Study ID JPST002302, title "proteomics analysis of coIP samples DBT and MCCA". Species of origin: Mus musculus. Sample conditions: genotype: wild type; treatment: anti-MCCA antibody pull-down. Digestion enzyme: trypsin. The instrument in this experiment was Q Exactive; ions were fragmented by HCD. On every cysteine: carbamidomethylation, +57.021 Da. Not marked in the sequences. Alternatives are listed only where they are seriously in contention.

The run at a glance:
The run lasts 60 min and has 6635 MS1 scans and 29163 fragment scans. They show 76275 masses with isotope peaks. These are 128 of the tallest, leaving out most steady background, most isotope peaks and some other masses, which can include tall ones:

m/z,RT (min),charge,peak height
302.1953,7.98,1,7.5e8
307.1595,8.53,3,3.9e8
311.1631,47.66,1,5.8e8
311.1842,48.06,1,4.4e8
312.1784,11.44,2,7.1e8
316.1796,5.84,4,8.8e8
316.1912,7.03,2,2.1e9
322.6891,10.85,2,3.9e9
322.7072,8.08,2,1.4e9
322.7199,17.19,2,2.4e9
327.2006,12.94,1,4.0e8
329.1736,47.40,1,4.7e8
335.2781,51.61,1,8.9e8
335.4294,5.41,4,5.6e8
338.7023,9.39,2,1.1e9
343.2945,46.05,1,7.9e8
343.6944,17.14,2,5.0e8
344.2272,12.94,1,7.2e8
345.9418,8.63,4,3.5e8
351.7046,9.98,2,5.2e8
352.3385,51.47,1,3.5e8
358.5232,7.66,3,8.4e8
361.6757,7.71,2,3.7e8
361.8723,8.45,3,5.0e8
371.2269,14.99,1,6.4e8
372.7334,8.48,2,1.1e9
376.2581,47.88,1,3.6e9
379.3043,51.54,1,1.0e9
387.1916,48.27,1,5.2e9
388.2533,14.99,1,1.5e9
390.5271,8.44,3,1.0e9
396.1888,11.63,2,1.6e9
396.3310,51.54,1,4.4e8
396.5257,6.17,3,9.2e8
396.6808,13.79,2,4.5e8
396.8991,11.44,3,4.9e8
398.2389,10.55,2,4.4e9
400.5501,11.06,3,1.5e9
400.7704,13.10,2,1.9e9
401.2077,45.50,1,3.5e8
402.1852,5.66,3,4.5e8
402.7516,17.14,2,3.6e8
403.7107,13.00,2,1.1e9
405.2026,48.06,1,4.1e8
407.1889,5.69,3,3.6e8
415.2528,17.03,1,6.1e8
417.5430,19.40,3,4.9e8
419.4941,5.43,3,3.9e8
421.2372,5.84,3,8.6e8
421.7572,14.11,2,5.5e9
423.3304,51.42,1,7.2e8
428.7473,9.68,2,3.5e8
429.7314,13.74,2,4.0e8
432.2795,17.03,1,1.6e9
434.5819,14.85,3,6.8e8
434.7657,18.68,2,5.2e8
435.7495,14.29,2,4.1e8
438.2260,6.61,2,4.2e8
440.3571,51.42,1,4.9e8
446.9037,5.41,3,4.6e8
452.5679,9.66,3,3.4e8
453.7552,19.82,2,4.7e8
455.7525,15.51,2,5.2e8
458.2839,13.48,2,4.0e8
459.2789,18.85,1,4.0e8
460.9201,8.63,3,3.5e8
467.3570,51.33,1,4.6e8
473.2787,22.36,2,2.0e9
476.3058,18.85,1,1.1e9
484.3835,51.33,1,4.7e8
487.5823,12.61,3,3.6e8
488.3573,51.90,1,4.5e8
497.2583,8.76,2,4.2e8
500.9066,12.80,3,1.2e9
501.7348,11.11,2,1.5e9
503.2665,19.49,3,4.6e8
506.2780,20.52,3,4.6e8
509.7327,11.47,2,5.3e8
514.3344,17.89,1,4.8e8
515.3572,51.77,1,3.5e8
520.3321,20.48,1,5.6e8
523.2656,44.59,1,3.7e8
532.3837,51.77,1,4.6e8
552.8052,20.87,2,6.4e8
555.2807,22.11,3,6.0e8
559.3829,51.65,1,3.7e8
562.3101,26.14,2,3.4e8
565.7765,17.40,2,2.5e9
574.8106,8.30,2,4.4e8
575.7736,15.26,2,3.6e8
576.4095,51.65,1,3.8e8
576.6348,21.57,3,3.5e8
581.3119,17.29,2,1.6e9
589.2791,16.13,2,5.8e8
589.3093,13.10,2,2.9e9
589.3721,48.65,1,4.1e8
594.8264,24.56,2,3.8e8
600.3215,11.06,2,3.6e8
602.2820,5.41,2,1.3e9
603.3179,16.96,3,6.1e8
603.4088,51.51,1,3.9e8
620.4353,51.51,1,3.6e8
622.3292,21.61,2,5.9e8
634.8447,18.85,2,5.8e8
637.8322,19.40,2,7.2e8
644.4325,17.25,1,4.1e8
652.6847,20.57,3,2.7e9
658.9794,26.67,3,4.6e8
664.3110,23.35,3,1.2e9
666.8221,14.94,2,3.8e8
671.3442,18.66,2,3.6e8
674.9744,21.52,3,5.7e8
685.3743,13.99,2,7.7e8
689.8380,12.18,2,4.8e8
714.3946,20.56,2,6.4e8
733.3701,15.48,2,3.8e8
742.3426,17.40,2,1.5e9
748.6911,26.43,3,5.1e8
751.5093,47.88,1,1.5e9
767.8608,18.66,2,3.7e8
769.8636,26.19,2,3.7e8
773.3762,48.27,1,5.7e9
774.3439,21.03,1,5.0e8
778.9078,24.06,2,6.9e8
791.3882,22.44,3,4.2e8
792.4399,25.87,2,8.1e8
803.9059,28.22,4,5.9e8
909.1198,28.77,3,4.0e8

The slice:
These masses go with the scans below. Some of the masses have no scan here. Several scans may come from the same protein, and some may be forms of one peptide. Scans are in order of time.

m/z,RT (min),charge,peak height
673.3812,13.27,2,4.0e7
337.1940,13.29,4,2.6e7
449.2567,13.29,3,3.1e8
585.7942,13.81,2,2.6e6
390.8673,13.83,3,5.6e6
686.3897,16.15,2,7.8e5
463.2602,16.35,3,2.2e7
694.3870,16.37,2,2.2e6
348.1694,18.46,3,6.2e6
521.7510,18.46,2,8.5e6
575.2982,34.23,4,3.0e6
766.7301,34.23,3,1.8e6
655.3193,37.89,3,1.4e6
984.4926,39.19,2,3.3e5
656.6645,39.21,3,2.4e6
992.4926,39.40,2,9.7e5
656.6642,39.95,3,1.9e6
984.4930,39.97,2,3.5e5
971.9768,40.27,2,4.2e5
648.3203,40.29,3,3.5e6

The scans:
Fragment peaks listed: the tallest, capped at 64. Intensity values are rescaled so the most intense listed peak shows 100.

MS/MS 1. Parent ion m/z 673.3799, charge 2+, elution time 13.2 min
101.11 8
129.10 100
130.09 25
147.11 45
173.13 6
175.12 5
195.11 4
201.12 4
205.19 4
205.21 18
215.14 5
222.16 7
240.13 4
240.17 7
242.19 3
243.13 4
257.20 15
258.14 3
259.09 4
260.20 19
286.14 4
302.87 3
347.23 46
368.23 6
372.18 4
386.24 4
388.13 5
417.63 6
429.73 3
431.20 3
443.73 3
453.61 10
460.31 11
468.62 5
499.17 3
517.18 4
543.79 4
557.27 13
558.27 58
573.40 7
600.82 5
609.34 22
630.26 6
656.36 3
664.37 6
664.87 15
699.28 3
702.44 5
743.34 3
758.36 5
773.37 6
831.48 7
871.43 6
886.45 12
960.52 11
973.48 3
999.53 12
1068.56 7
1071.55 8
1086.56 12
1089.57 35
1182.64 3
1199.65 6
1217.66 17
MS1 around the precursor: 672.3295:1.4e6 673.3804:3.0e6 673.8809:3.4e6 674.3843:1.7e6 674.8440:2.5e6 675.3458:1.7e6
Fragment annotation: 147.11 y1 +K | 260.20 y2 +L | 347.23 y3 +S | 460.31 y4 +I | 573.40 y5 +L | 702.44 y6 +E | 831.48 y7 +E | 960.52 y8 +E | 1089.57 y9 +E | 1217.66 y10 +K | 609.34 y10²⁺ | 257.20 b2 +KK | 386.24 b3 +E | 773.37 b6 +EEE | 886.45 b7 +L | 443.73 b7²⁺ | 999.53 b8 +I | 1086.56 b9 +S | 543.79 b9²⁺ | 1199.65 b10 +L | 129.10 y1-H2O | 130.09 y1-NH3 | 242.19 y2-H2O | 1071.55 y9-H2O | 600.82 y10-NH3²⁺ | 240.17 b2-NH3 | 368.23 b3-H2O | 1068.56 b9-H2O | 101.11 a1 | 664.37 prec-H2O²⁺ | 664.87 prec-NH3²⁺ | 173.13 int IS-CO | 201.12 int IS | 215.14 int EL-CO | 240.13 int KE-H2O | 243.13 int EL | 258.14 int KE | 259.09 int EE | 372.18 int EEL | 388.13 int EEE | 517.18 int EEEE
Sequence: KKEEEELISLK
Confidence: 99%

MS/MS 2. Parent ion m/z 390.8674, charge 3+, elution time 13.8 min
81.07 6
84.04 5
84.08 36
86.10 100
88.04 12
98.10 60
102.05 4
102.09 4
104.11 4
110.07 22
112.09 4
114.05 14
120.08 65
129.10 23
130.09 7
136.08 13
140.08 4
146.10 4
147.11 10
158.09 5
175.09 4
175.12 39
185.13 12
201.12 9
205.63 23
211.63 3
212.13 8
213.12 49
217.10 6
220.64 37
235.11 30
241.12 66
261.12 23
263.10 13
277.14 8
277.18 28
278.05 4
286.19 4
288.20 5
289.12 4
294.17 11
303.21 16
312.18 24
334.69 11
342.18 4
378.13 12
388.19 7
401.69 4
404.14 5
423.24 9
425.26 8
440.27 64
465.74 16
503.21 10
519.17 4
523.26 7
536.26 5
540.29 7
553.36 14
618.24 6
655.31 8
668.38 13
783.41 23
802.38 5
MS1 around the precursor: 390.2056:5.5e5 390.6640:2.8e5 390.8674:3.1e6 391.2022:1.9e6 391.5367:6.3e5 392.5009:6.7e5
Fragment annotation: 147.11 y1 +K | 303.21 y2 +R | 440.27 y3 +H | 220.64 y3²⁺ | 553.36 y4 +I | 277.18 y4²⁺ | 668.38 y5 +D | 334.69 y5²⁺ | 783.41 y6 +D | 465.74 y7²⁺ +F | 523.26 y8²⁺ +D | 241.12 b2 +[Delta:H(2)C(2)]-VD | 388.19 b3 +F | 503.21 b4 +D | 618.24 b5 +D | 129.10 y1-H2O | 130.09 y1-NH3 | 286.19 y2-NH3 | 423.24 y3-NH3 | 212.13 y3-NH3²⁺ | 98.10 a1 | 213.12 a2 | 235.11 int DF-CO | 263.10 int DF | 294.17 int HR | 378.13 int DFD | 84.08 immonium K-NH3 | 86.10 immonium L/I | 88.04 immonium D | 110.07 immonium H | 112.09 immonium R-NH3 | 120.08 immonium F
Sequence: [Delta:H(2)C(2)]-VDFDDIHRK
Confidence: 90%

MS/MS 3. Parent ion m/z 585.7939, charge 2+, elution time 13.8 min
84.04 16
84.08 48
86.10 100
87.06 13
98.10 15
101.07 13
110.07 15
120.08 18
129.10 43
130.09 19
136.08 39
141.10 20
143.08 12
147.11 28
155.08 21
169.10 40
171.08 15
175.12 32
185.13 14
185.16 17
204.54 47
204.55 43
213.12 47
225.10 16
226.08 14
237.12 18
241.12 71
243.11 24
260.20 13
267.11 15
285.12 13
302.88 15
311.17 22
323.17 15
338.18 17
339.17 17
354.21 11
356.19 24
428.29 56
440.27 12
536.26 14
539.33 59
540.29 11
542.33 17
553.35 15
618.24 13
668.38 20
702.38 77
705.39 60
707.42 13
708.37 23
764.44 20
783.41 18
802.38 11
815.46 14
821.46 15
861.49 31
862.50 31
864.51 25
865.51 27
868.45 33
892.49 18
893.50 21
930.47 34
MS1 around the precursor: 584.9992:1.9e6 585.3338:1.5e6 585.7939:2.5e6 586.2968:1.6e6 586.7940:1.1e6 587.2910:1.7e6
The same neutral mass as scan 2, in a different charge state and at about the same time. The peaks in common include scan 2's b2, b5, y1, y3, y4, y5 and y6.
Fragment annotation: 147.11 y1 +K | 440.27 y3 +HR | 553.35 y4 +I | 668.38 y5 +D | 783.41 y6 +D | 930.47 y7 +F | 241.12 b2 +[Delta:H(2)C(2)]-VD | 618.24 b5 +FDD | 129.10 y1-H2O | 130.09 y1-NH3 | 98.10 a1 | 213.12 a2 | 84.08 immonium K-NH3 | 86.10 immonium L/I | 110.07 immonium H | 120.08 immonium F
Sequence: [Delta:H(2)C(2)]-VDFDDIHRK
Confidence: 65%
Not ruled out: something else (confidence 35%)

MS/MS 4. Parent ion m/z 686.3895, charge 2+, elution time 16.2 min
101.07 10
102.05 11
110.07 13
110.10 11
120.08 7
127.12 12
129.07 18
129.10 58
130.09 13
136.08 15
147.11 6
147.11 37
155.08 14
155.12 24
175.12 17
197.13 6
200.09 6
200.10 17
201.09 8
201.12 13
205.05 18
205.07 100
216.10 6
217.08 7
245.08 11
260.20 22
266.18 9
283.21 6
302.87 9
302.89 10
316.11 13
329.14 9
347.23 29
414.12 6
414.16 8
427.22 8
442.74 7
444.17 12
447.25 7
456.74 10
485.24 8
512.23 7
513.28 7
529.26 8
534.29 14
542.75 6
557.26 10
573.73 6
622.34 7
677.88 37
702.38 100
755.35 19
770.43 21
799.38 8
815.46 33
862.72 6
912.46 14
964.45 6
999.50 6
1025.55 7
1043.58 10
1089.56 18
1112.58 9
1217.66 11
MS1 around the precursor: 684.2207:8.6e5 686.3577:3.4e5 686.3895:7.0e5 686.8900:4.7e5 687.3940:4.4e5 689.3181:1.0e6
Relative to scan 1, the neutral mass is about 26.02 Da heavier. Shared peaks include scan 1's y1, y2, y3, y9 and y10. Moved by the same mass, divided by the ion's charge: that scan's b2 to 283.21, b6 to 799.38, b7 to 912.46, b7²⁺ to 456.74, b8 to 1025.55.
Fragment annotation: 147.11 y1 +K | 260.20 y2 +L | 347.23 y3 +S | 1089.56 y9 | 1217.66 y10 +K | 155.12 b1 +[Delta:H(2)C(2)]-K | 283.21 b2 +K | 799.38 b6 | 912.46 b7 +L | 456.74 b7²⁺ | 1025.55 b8 +I | 513.28 b8²⁺ | 1112.58 b9 +S | 129.10 y1-H2O | 130.09 y1-NH3 | 266.18 b2-NH3 | 127.12 a1 | 677.88 prec-NH3²⁺ | 102.05 immonium E
Sequence: [Delta:H(2)C(2)]-KKEEEELISLK
Confidence: 85%
Not ruled out: something else (confidence 15%)

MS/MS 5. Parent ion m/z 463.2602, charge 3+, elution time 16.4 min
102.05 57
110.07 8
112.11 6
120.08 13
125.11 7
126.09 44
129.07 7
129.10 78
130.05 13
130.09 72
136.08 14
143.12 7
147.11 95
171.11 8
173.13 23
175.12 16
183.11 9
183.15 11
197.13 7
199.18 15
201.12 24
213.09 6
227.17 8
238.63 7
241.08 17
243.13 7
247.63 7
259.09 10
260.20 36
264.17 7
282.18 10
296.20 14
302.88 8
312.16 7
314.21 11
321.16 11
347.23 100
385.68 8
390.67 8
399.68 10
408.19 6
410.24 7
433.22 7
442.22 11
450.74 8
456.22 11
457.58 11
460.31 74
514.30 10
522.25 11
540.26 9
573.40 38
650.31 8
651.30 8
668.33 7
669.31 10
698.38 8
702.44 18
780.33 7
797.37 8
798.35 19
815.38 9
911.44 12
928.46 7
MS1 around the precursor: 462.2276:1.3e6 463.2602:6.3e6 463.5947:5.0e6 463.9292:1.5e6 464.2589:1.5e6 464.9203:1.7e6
Relative to scan 1, this peptide measures about 42.01 Da heavier. Shared peaks include that scan's y1, y2, y3, y4, y5 and y6. Shifted by that mass: that scan's b6 to 815.38, b7 to 928.46.
Fragment annotation: 147.11 y1 +K | 260.20 y2 +L | 347.23 y3 +S | 460.31 y4 +I | 573.40 y5 +L | 702.44 y6 +E | 171.11 b1 +[Acetyl]-K | 815.38 b6 | 408.19 b6²⁺ | 928.46 b7 +L | 129.10 y1-H2O | 130.09 y1-NH3 | 282.18 b2-NH3 | 410.24 b3-H2O | 540.26 b4-NH3 | 668.33 b5-H2O | 669.31 b5-NH3 | 797.37 b6-H2O | 798.35 b6-NH3 | 399.68 b6-NH3²⁺ | 911.44 b7-NH3 | 456.22 b7-NH3²⁺ | 143.12 a1 | 457.58 prec-NH3³⁺ | 173.13 int IS-CO | 183.11 int IS-H2O | 199.18 int LI-CO | 201.12 int IS | 227.17 int LI | 241.08 int EE-H2O | 243.13 int EL | 259.09 int EE | 296.20 int LIS-H2O | 314.21 int LIS | 102.05 immonium E
Sequence: [Acetyl]-KKEEEELISLK
Confidence: 90%

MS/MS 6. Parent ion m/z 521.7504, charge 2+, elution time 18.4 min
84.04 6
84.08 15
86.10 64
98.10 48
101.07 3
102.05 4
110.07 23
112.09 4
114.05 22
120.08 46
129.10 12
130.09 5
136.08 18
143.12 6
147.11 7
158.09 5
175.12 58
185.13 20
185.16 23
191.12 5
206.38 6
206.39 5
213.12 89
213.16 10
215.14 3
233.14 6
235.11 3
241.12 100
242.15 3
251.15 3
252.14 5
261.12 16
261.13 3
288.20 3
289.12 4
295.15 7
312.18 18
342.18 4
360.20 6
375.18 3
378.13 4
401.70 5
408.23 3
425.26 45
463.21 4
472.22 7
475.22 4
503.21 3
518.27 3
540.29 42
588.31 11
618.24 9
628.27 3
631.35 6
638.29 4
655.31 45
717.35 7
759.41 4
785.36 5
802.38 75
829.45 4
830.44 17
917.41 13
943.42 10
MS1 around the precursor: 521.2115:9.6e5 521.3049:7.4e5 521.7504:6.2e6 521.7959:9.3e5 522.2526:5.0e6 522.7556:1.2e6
Against scan 2, the neutral mass is about 128.09 Da lighter. Recurring here: that scan's b2, b4 and b5. Shifted by that mass: scan 2's y2 to 175.12 (y1 here), y3 to 312.18 (y2 here), y4 to 425.26 (y3 here), y5 to 540.29 (y4 here), y6 to 655.31 (y5 here).
Fragment annotation: 175.12 y1 +R | 312.18 y2 +H | 425.26 y3 +I | 540.29 y4 +D | 655.31 y5 +D | 802.38 y6 +F | 401.70 y6²⁺ | 917.41 y7 +D | 241.12 b2 +[Delta:H(2)C(2)]-VD | 503.21 b4 +FD | 618.24 b5 +D | 158.09 y1-NH3 | 295.15 y2-NH3 | 408.23 y3-NH3 | 638.29 y5-NH3 | 785.36 y6-NH3 | 98.10 a1 | 213.12 a2 | 251.15 int IH | 378.13 int DFD | 86.10 immonium L/I | 110.07 immonium H | 112.09 immonium R-NH3 | 120.08 immonium F
Sequence: [Delta:H(2)C(2)]-VDFDDIHR
Confidence: 80%
Not ruled out: something else (confidence 20%)

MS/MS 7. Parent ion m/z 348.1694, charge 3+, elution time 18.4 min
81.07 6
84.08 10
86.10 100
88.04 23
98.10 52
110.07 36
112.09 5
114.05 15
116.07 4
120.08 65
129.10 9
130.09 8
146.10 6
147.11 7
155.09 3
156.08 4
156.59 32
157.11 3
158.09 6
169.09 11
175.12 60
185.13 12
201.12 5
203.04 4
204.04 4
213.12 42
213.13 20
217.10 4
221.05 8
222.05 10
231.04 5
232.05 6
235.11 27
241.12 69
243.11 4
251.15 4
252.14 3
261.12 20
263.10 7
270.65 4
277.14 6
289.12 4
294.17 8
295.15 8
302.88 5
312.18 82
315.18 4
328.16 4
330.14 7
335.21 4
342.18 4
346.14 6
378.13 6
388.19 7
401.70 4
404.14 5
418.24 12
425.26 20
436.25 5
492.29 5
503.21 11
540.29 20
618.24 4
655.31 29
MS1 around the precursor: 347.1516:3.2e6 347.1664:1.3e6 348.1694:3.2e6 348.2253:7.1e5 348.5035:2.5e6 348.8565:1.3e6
Against scan 2, this peptide measures about 128.09 Da lighter. Recurring here: that scan's b2, b3, b4 and b5. Moved by the same mass, divided by the ion's charge: that scan's y2 to 175.12 (y1 here), y3 to 312.18 (y2 here), y3²⁺ to 156.59 (y2²⁺ here), y4 to 425.26 (y3 here), y4²⁺ to 213.13 (y3²⁺ here).
Fragment annotation: 175.12 y1 +R | 312.18 y2 +H | 156.59 y2²⁺ | 425.26 y3 +I | 213.13 y3²⁺ | 540.29 y4 +D | 270.65 y4²⁺ | 655.31 y5 +D | 328.16 y5²⁺ | 401.70 y6²⁺ +F | 241.12 b2 +[Delta:H(2)C(2)]-VD | 388.19 b3 +F | 503.21 b4 +D | 618.24 b5 +D | 157.11 y1-H2O | 158.09 y1-NH3 | 294.17 y2-H2O | 295.15 y2-NH3 | 98.10 a1 | 213.12 a2 | 235.11 int DF-CO | 251.15 int IH | 263.10 int DF | 378.13 int DFD | 86.10 immonium L/I | 88.04 immonium D | 110.07 immonium H | 112.09 immonium R-NH3 | 120.08 immonium F
Sequence: [Delta:H(2)C(2)]-VDFDDIHR
Confidence: 85%
Not ruled out: something else (confidence 15%)

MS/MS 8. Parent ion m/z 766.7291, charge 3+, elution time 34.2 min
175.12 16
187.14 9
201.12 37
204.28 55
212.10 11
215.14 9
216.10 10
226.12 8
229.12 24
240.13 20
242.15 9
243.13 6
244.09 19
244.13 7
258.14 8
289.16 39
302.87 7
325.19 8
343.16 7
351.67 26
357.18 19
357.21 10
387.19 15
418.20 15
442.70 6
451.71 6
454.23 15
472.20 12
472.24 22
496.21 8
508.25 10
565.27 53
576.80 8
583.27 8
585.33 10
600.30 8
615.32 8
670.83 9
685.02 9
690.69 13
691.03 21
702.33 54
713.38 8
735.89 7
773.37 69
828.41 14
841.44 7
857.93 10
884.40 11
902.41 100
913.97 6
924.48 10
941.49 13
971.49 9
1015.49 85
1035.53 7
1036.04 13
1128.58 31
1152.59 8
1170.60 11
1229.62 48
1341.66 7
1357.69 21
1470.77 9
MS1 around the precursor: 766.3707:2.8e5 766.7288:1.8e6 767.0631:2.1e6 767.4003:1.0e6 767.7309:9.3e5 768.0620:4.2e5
Fragment annotation: 175.12 y1 +R | 289.16 y2 +N | 418.20 y3 +E | 565.27 y4 +F | 702.33 y5 +H | 351.67 y5²⁺ | 773.37 y6 +A | 387.19 y6²⁺ | 902.41 y7 +E | 451.71 y7²⁺ | 1015.49 y8 +I | 508.25 y8²⁺ | 1128.58 y9 +L | 1229.62 y10 +T | 615.32 y10²⁺ | 1357.69 y11 +Q | 1470.77 y12 +L | 735.89 y12²⁺ | 913.97 y15²⁺ +LNE | 971.49 y16²⁺ +D | 1035.53 y17²⁺ +K | 690.69 y17³⁺ | 229.12 b2 +VE | 357.21 b3 +K | 472.24 b4 +D | 585.33 b5 +L | 828.41 b7 +NE | 941.49 b8 +L | 1170.60 b10 +QT | 884.40 y7-H2O | 442.70 y7-H2O²⁺ | 670.83 y11-NH3²⁺ | 454.23 b4-H2O | 1152.59 b10-H2O | 576.80 b10-H2O²⁺ | 201.12 a2 | 187.14 int TL-CO | 215.14 int TL | 216.10 int NE-CO | 240.13 int EK-H2O | 242.15 int LQ | 243.13 int EL | 244.09 int NE | 244.13 int KD | 258.14 int EK | 343.16 int DLN | 357.18 int LNE | 472.20 int DLNE | 691.03 y17³⁺ iso1 | 1036.04 y17²⁺ iso1
Sequence: VEKDLNELQTLIEAHFENR
Confidence: 99%

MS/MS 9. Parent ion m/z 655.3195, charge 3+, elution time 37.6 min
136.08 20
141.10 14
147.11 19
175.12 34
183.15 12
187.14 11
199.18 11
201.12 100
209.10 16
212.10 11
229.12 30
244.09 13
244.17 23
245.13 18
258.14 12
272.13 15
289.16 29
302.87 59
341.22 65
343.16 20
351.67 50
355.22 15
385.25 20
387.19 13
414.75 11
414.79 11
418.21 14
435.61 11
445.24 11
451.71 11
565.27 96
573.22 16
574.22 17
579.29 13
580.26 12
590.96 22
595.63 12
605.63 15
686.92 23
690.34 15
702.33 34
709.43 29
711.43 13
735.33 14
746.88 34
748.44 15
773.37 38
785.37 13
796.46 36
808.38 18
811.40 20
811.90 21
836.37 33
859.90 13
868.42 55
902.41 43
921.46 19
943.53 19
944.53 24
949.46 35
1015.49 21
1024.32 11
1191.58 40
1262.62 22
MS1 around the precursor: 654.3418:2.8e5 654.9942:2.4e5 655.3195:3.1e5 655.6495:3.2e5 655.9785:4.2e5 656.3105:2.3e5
Fragment annotation: -
Sequence: no peptide assigned

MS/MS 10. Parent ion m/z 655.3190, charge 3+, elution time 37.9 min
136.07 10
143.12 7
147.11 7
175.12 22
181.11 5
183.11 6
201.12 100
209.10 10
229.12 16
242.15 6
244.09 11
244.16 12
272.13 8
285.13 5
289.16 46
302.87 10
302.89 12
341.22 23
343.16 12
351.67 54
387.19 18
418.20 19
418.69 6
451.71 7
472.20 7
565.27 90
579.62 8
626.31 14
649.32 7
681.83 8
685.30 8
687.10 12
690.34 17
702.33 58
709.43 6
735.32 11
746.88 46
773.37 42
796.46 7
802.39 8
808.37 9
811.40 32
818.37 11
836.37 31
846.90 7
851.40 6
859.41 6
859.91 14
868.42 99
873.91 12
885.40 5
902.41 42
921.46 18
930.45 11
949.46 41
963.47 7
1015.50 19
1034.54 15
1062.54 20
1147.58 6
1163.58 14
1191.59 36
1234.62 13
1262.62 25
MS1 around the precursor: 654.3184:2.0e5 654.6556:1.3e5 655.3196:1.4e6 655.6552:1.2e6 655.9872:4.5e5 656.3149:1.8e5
Fragment annotation: -
Sequence: not identified

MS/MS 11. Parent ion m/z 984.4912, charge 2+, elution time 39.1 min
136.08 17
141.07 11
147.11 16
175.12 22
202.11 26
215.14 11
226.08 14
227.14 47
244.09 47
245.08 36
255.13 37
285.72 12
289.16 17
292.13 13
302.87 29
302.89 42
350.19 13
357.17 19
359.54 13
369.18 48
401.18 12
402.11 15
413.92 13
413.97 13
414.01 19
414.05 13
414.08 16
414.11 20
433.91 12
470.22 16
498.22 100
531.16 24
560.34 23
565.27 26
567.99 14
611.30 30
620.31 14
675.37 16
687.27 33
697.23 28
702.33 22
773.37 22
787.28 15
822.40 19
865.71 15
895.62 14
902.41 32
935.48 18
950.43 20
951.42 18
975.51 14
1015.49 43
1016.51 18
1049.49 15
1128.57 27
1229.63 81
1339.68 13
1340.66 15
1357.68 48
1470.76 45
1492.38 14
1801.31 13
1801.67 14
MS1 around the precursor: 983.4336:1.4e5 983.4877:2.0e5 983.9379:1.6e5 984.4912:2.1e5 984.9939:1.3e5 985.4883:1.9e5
Against scan 8, the neutral mass is about 330.20 Da lighter. Recurring here: that scan's y5, y6, y7, y8, y9, y10, y11 and y12. Moved by the same mass: scan 8's b5 to 255.13 (b2 here), b7 to 498.22 (b4 here), b8 to 611.30 (b5 here).
Fragment annotation: 175.12 y1 +R | 289.16 y2 +N | 565.27 y4 +FE | 702.33 y5 +H | 773.37 y6 +A | 902.41 y7 +E | 1015.49 y8 +I | 1128.57 y9 +L | 1229.63 y10 +T | 1357.68 y11 +Q | 1470.76 y12 +L | 255.13 b2 +[Delta:H(2)C(2)]-DL | 369.18 b3 +N | 498.22 b4 +E | 611.30 b5 +L | 401.18 y3-NH3 | 1339.68 y11-H2O | 1340.66 y11-NH3 | 822.40 b7-H2O | 935.48 b8-H2O | 227.14 a2 | 470.22 a4 | 215.14 int TL | 226.08 int NE-H2O | 244.09 int NE | 357.17 int LNE
Sequence: [Delta:H(2)C(2)]-DLNELQTLIEAHFENR
Confidence: 85%
Not ruled out: something else (confidence 15%)

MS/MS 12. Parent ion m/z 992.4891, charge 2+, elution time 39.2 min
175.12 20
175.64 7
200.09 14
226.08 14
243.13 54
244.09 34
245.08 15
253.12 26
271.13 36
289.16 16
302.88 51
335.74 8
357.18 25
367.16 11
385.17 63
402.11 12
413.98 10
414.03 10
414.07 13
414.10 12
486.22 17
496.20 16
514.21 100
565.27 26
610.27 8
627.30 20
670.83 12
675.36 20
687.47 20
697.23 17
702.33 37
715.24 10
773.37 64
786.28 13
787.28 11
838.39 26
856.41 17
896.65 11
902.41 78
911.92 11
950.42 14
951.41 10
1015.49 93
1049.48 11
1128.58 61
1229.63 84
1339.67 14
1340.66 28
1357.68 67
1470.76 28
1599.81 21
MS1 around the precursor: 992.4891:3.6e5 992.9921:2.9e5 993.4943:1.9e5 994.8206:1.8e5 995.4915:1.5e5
Relative to scan 11, the neutral mass is about 16.00 Da heavier. Recurring here: scan 11's y5, y6, y7, y8, y9, y10, y11 and y12. Shifted by that mass: that scan's b2 to 271.13, b3 to 385.17, b4 to 514.21, b5 to 627.30.
Fragment annotation: 175.12 y1 +R | 289.16 y2 +N | 565.27 y4 +FE | 702.33 y5 +H | 773.37 y6 +A | 902.41 y7 +E | 1015.49 y8 +I | 1128.58 y9 +L | 1229.63 y10 +T | 1357.68 y11 +Q | 1470.76 y12 +L | 1599.81 y13 +E | 271.13 b2 +[Acetyl]-DL | 385.17 b3 +N | 514.21 b4 +E | 627.30 b5 +L | 856.41 b7 +QT | 1339.67 y11-H2O | 1340.66 y11-NH3 | 670.83 y11-NH3²⁺ | 253.12 b2-H2O | 367.16 b3-H2O | 496.20 b4-H2O | 610.27 b5-NH3 | 838.39 b7-H2O | 243.13 a2 | 357.18 a3 | 486.22 a4 | 226.08 int NE-H2O | 244.09 int NE
Sequence: [Acetyl]-DLNELQTLIEAHFENR
Confidence: 75%
Not ruled out: something else (confidence 25%)

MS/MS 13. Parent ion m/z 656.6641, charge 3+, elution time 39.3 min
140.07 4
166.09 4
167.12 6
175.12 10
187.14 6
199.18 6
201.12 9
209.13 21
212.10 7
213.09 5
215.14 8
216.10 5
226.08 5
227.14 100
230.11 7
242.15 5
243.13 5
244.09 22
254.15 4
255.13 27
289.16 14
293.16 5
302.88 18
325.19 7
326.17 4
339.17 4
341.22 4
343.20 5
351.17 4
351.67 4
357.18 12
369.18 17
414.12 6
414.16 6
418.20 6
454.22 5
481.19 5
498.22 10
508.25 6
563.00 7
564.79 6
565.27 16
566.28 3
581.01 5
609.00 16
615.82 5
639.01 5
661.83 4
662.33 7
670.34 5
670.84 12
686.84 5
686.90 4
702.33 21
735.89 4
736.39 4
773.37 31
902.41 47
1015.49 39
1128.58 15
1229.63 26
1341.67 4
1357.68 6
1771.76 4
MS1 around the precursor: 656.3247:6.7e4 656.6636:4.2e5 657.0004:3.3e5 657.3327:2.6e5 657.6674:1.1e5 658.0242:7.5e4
Same neutral mass as scan 11, at another charge and at about the same time. Recurring here: scan 11's y4, y5, y6, y7, y8, y9, y10 and y11.
Fragment annotation: 175.12 y1 +R | 289.16 y2 +N | 418.20 y3 +E | 565.27 y4 +F | 702.33 y5 +H | 351.67 y5²⁺ | 773.37 y6 +A | 902.41 y7 +E | 1015.49 y8 +I | 508.25 y8²⁺ | 1128.58 y9 +L | 564.79 y9²⁺ | 1229.63 y10 +T | 1357.68 y11 +Q | 735.89 y12²⁺ +L | 255.13 b2 +[Delta:H(2)C(2)]-DL | 369.18 b3 +N | 498.22 b4 +E | 670.34 y11-H2O²⁺ | 670.84 y11-NH3²⁺ | 351.17 b3-H2O | 481.19 b4-NH3 | 227.14 a2 | 187.14 int TL-CO | 212.10 int QT-H2O | 215.14 int TL | 216.10 int NE-CO | 226.08 int NE-H2O | 230.11 int QT | 242.15 int LQ | 243.13 int EL | 244.09 int NE | 325.19 int LQT-H2O | 339.17 int LNE-H2O | 343.20 int LQT | 357.18 int LNE | 736.39 y12²⁺ iso1
Sequence: [Delta:H(2)C(2)]-DLNELQTLIEAHFENR
Confidence: 75%
Not ruled out: something else (confidence 25%)

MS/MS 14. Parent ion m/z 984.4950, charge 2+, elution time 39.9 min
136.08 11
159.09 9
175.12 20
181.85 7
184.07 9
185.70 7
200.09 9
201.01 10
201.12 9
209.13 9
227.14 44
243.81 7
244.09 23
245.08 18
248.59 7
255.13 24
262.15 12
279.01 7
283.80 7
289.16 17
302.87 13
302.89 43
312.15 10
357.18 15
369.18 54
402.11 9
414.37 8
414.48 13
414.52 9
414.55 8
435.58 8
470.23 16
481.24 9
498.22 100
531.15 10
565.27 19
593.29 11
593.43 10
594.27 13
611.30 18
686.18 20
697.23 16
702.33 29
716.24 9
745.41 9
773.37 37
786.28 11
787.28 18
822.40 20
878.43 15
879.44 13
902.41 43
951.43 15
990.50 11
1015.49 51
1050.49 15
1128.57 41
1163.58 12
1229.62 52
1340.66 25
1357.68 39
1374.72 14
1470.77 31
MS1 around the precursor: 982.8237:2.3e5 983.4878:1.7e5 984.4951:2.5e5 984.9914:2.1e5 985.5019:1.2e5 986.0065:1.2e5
Same precursor as scan 11. Recurring here: scan 11's y5, y6, y7, y8, y9, y10, y11 and y12.
Fragment annotation: 175.12 y1 +R | 289.16 y2 +N | 565.27 y4 +FE | 702.33 y5 +H | 773.37 y6 +A | 902.41 y7 +E | 1015.49 y8 +I | 1128.57 y9 +L | 1229.62 y10 +T | 1357.68 y11 +Q | 1470.77 y12 +L | 255.13 b2 +[Delta:H(2)C(2)]-DL | 369.18 b3 +N | 498.22 b4 +E | 611.30 b5 +L | 1340.66 y11-NH3 | 593.29 b5-H2O | 594.27 b5-NH3 | 822.40 b7-H2O | 227.14 a2 | 470.23 a4 | 244.09 int NE | 357.18 int LNE
Sequence: [Delta:H(2)C(2)]-DLNELQTLIEAHFENR
Confidence: 80%
Not ruled out: something else (confidence 20%)

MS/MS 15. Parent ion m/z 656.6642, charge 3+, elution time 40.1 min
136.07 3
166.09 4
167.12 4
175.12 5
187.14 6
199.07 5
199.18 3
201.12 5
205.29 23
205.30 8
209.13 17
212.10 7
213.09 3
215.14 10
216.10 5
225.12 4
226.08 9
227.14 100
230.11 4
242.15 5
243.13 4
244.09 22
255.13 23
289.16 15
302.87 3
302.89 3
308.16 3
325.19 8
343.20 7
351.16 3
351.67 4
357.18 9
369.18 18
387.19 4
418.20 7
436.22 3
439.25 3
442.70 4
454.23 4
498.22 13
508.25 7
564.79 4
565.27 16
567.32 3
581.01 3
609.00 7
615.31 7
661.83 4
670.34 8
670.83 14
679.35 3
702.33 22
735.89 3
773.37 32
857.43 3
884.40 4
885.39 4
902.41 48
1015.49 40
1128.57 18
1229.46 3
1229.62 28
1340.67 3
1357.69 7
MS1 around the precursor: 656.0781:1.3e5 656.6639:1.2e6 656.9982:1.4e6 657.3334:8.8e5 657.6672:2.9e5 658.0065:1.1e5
The same neutral mass as scan 11, in a different charge state. Shared peaks include scan 11's y4, y5, y6, y7, y8, y9, y10 and y11.
Fragment annotation: 175.12 y1 +R | 289.16 y2 +N | 418.20 y3 +E | 565.27 y4 +F | 702.33 y5 +H | 351.67 y5²⁺ | 773.37 y6 +A | 387.19 y6²⁺ | 902.41 y7 +E | 1015.49 y8 +I | 508.25 y8²⁺ | 1128.57 y9 +L | 564.79 y9²⁺ | 1229.62 y10 +T | 615.31 y10²⁺ | 1357.69 y11 +Q | 679.35 y11²⁺ | 735.89 y12²⁺ +L | 857.43 y14²⁺ +NE | 255.13 b2 +[Delta:H(2)C(2)]-DL | 369.18 b3 +N | 498.22 b4 +E | 884.40 y7-H2O | 885.39 y7-NH3 | 442.70 y7-H2O²⁺ | 670.34 y11-H2O²⁺ | 670.83 y11-NH3²⁺ | 351.16 b3-H2O | 227.14 a2 | 187.14 int TL-CO | 212.10 int QT-H2O | 215.14 int TL | 216.10 int NE-CO | 225.12 int EL-H2O | 226.08 int NE-H2O | 230.11 int QT | 242.15 int LQ | 243.13 int EL | 244.09 int NE | 325.19 int LQT-H2O | 343.20 int LQT | 357.18 int LNE
Sequence: [Delta:H(2)C(2)]-DLNELQTLIEAHFENR
Confidence: 85%
Not ruled out: something else (confidence 15%)

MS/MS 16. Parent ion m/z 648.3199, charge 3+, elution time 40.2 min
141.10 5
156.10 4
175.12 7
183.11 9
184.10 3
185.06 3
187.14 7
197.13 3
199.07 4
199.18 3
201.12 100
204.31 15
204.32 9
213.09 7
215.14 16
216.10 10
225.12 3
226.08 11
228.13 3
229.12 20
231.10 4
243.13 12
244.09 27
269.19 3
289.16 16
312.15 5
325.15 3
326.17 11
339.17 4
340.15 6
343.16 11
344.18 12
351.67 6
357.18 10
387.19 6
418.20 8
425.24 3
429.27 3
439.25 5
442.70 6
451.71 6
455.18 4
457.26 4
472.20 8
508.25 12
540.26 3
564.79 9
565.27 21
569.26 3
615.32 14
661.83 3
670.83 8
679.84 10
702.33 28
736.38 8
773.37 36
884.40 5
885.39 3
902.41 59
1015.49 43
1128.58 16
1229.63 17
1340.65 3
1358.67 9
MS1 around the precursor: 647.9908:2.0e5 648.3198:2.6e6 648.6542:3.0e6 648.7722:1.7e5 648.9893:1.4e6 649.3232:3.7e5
Compared with scan 11, this peptide measures about 25.03 Da lighter. Shared peaks include that scan's y2, y4, y5, y6, y7, y8, y9 and y10.
Fragment annotation: 175.12 y1 +R | 289.16 y2 +N | 418.20 y3 +E | 565.27 y4 +F | 702.33 y5 +H | 351.67 y5²⁺ | 773.37 y6 +A | 387.19 y6²⁺ | 902.41 y7 +E | 451.71 y7²⁺ | 1015.49 y8 +I | 508.25 y8²⁺ | 1128.58 y9 +L | 564.79 y9²⁺ | 1229.63 y10 +T | 615.32 y10²⁺ | 1358.67 y11 +Q[Deamidated] | 679.84 y11²⁺ | 736.38 y12²⁺ +L | 229.12 b2 +DL | 343.16 b3 +N | 472.20 b4 +E | 884.40 y7-H2O | 885.39 y7-NH3 | 442.70 y7-H2O²⁺ | 1340.65 y11-H2O | 670.83 y11-H2O²⁺ | 325.15 b3-H2O | 455.18 b4-NH3 | 201.12 a2 | 187.14 int TL-CO | 197.13 int TL-H2O | 213.09 int Q[Deamidated]T-H2O | 215.14 int TL | 216.10 int NE-CO | 225.12 int EL-H2O | 226.08 int NE-H2O | 228.13 int LN | 231.10 int Q[Deamidated]T | 243.13 int EL | 244.09 int NE | 326.17 int LQ[Deamidated]T-H2O | 339.17 int LNE-H2O | 344.18 int LQ[Deamidated]T | 357.18 int LNE | 457.26 int LQ[Deamidated]TL
Sequence: DLNELQ[Deamidated]TLIEAHFENR
Confidence: 99%

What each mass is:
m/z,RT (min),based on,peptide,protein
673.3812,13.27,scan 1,KKEEEELISLK,Tnnt2
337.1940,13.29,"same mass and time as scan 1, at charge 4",KKEEEELISLK,Tnnt2
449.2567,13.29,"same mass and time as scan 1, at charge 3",KKEEEELISLK,Tnnt2
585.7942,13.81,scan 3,[Delta:H(2)C(2)]-VDFDDIHRK (uncertain),"Tnnt2 (or a close relative), if the peptide is right"
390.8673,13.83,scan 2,[Delta:H(2)C(2)]-VDFDDIHRK,Tnnt2 (or a close relative)
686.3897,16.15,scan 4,[Delta:H(2)C(2)]-KKEEEELISLK,Tnnt2
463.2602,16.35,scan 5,[Acetyl]-KKEEEELISLK,Tnnt2
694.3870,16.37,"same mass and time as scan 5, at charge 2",[Acetyl]-KKEEEELISLK,Tnnt2
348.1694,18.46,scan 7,[Delta:H(2)C(2)]-VDFDDIHR,Tnnt2 (or a close relative)
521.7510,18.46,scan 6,[Delta:H(2)C(2)]-VDFDDIHR (uncertain),"Tnnt2 (or a close relative), if the peptide is right"
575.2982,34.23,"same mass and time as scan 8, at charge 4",VEKDLNELQTLIEAHFENR,Tnnt2
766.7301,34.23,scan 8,VEKDLNELQTLIEAHFENR,Tnnt2
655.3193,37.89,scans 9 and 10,no label,-
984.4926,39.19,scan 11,[Delta:H(2)C(2)]-DLNELQTLIEAHFENR,Tnnt2
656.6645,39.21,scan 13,[Delta:H(2)C(2)]-DLNELQTLIEAHFENR (uncertain),"Tnnt2, if the peptide is right"
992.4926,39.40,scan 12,[Acetyl]-DLNELQTLIEAHFENR (uncertain),"Tnnt2, if the peptide is right"
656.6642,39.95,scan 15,[Delta:H(2)C(2)]-DLNELQTLIEAHFENR,Tnnt2
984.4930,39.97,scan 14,[Delta:H(2)C(2)]-DLNELQTLIEAHFENR (uncertain),"Tnnt2, if the peptide is right"
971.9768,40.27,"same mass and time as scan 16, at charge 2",DLNELQ[Deamidated]TLIEAHFENR,Tnnt2
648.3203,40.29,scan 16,DLNELQ[Deamidated]TLIEAHFENR,Tnnt2

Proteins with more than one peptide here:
- Scans 1, 2, 4, 5, 7, 8, 11, 15 and 16: 5 peptides of Troponin T, cardiac muscle (Tnnt2, P50752). These scans cover residues 98-106 and 108-137 of its 301 residues. 2 of the peptides could also come from a close relative. Scans 3, 6, 12, 13 and 14 may belong here too.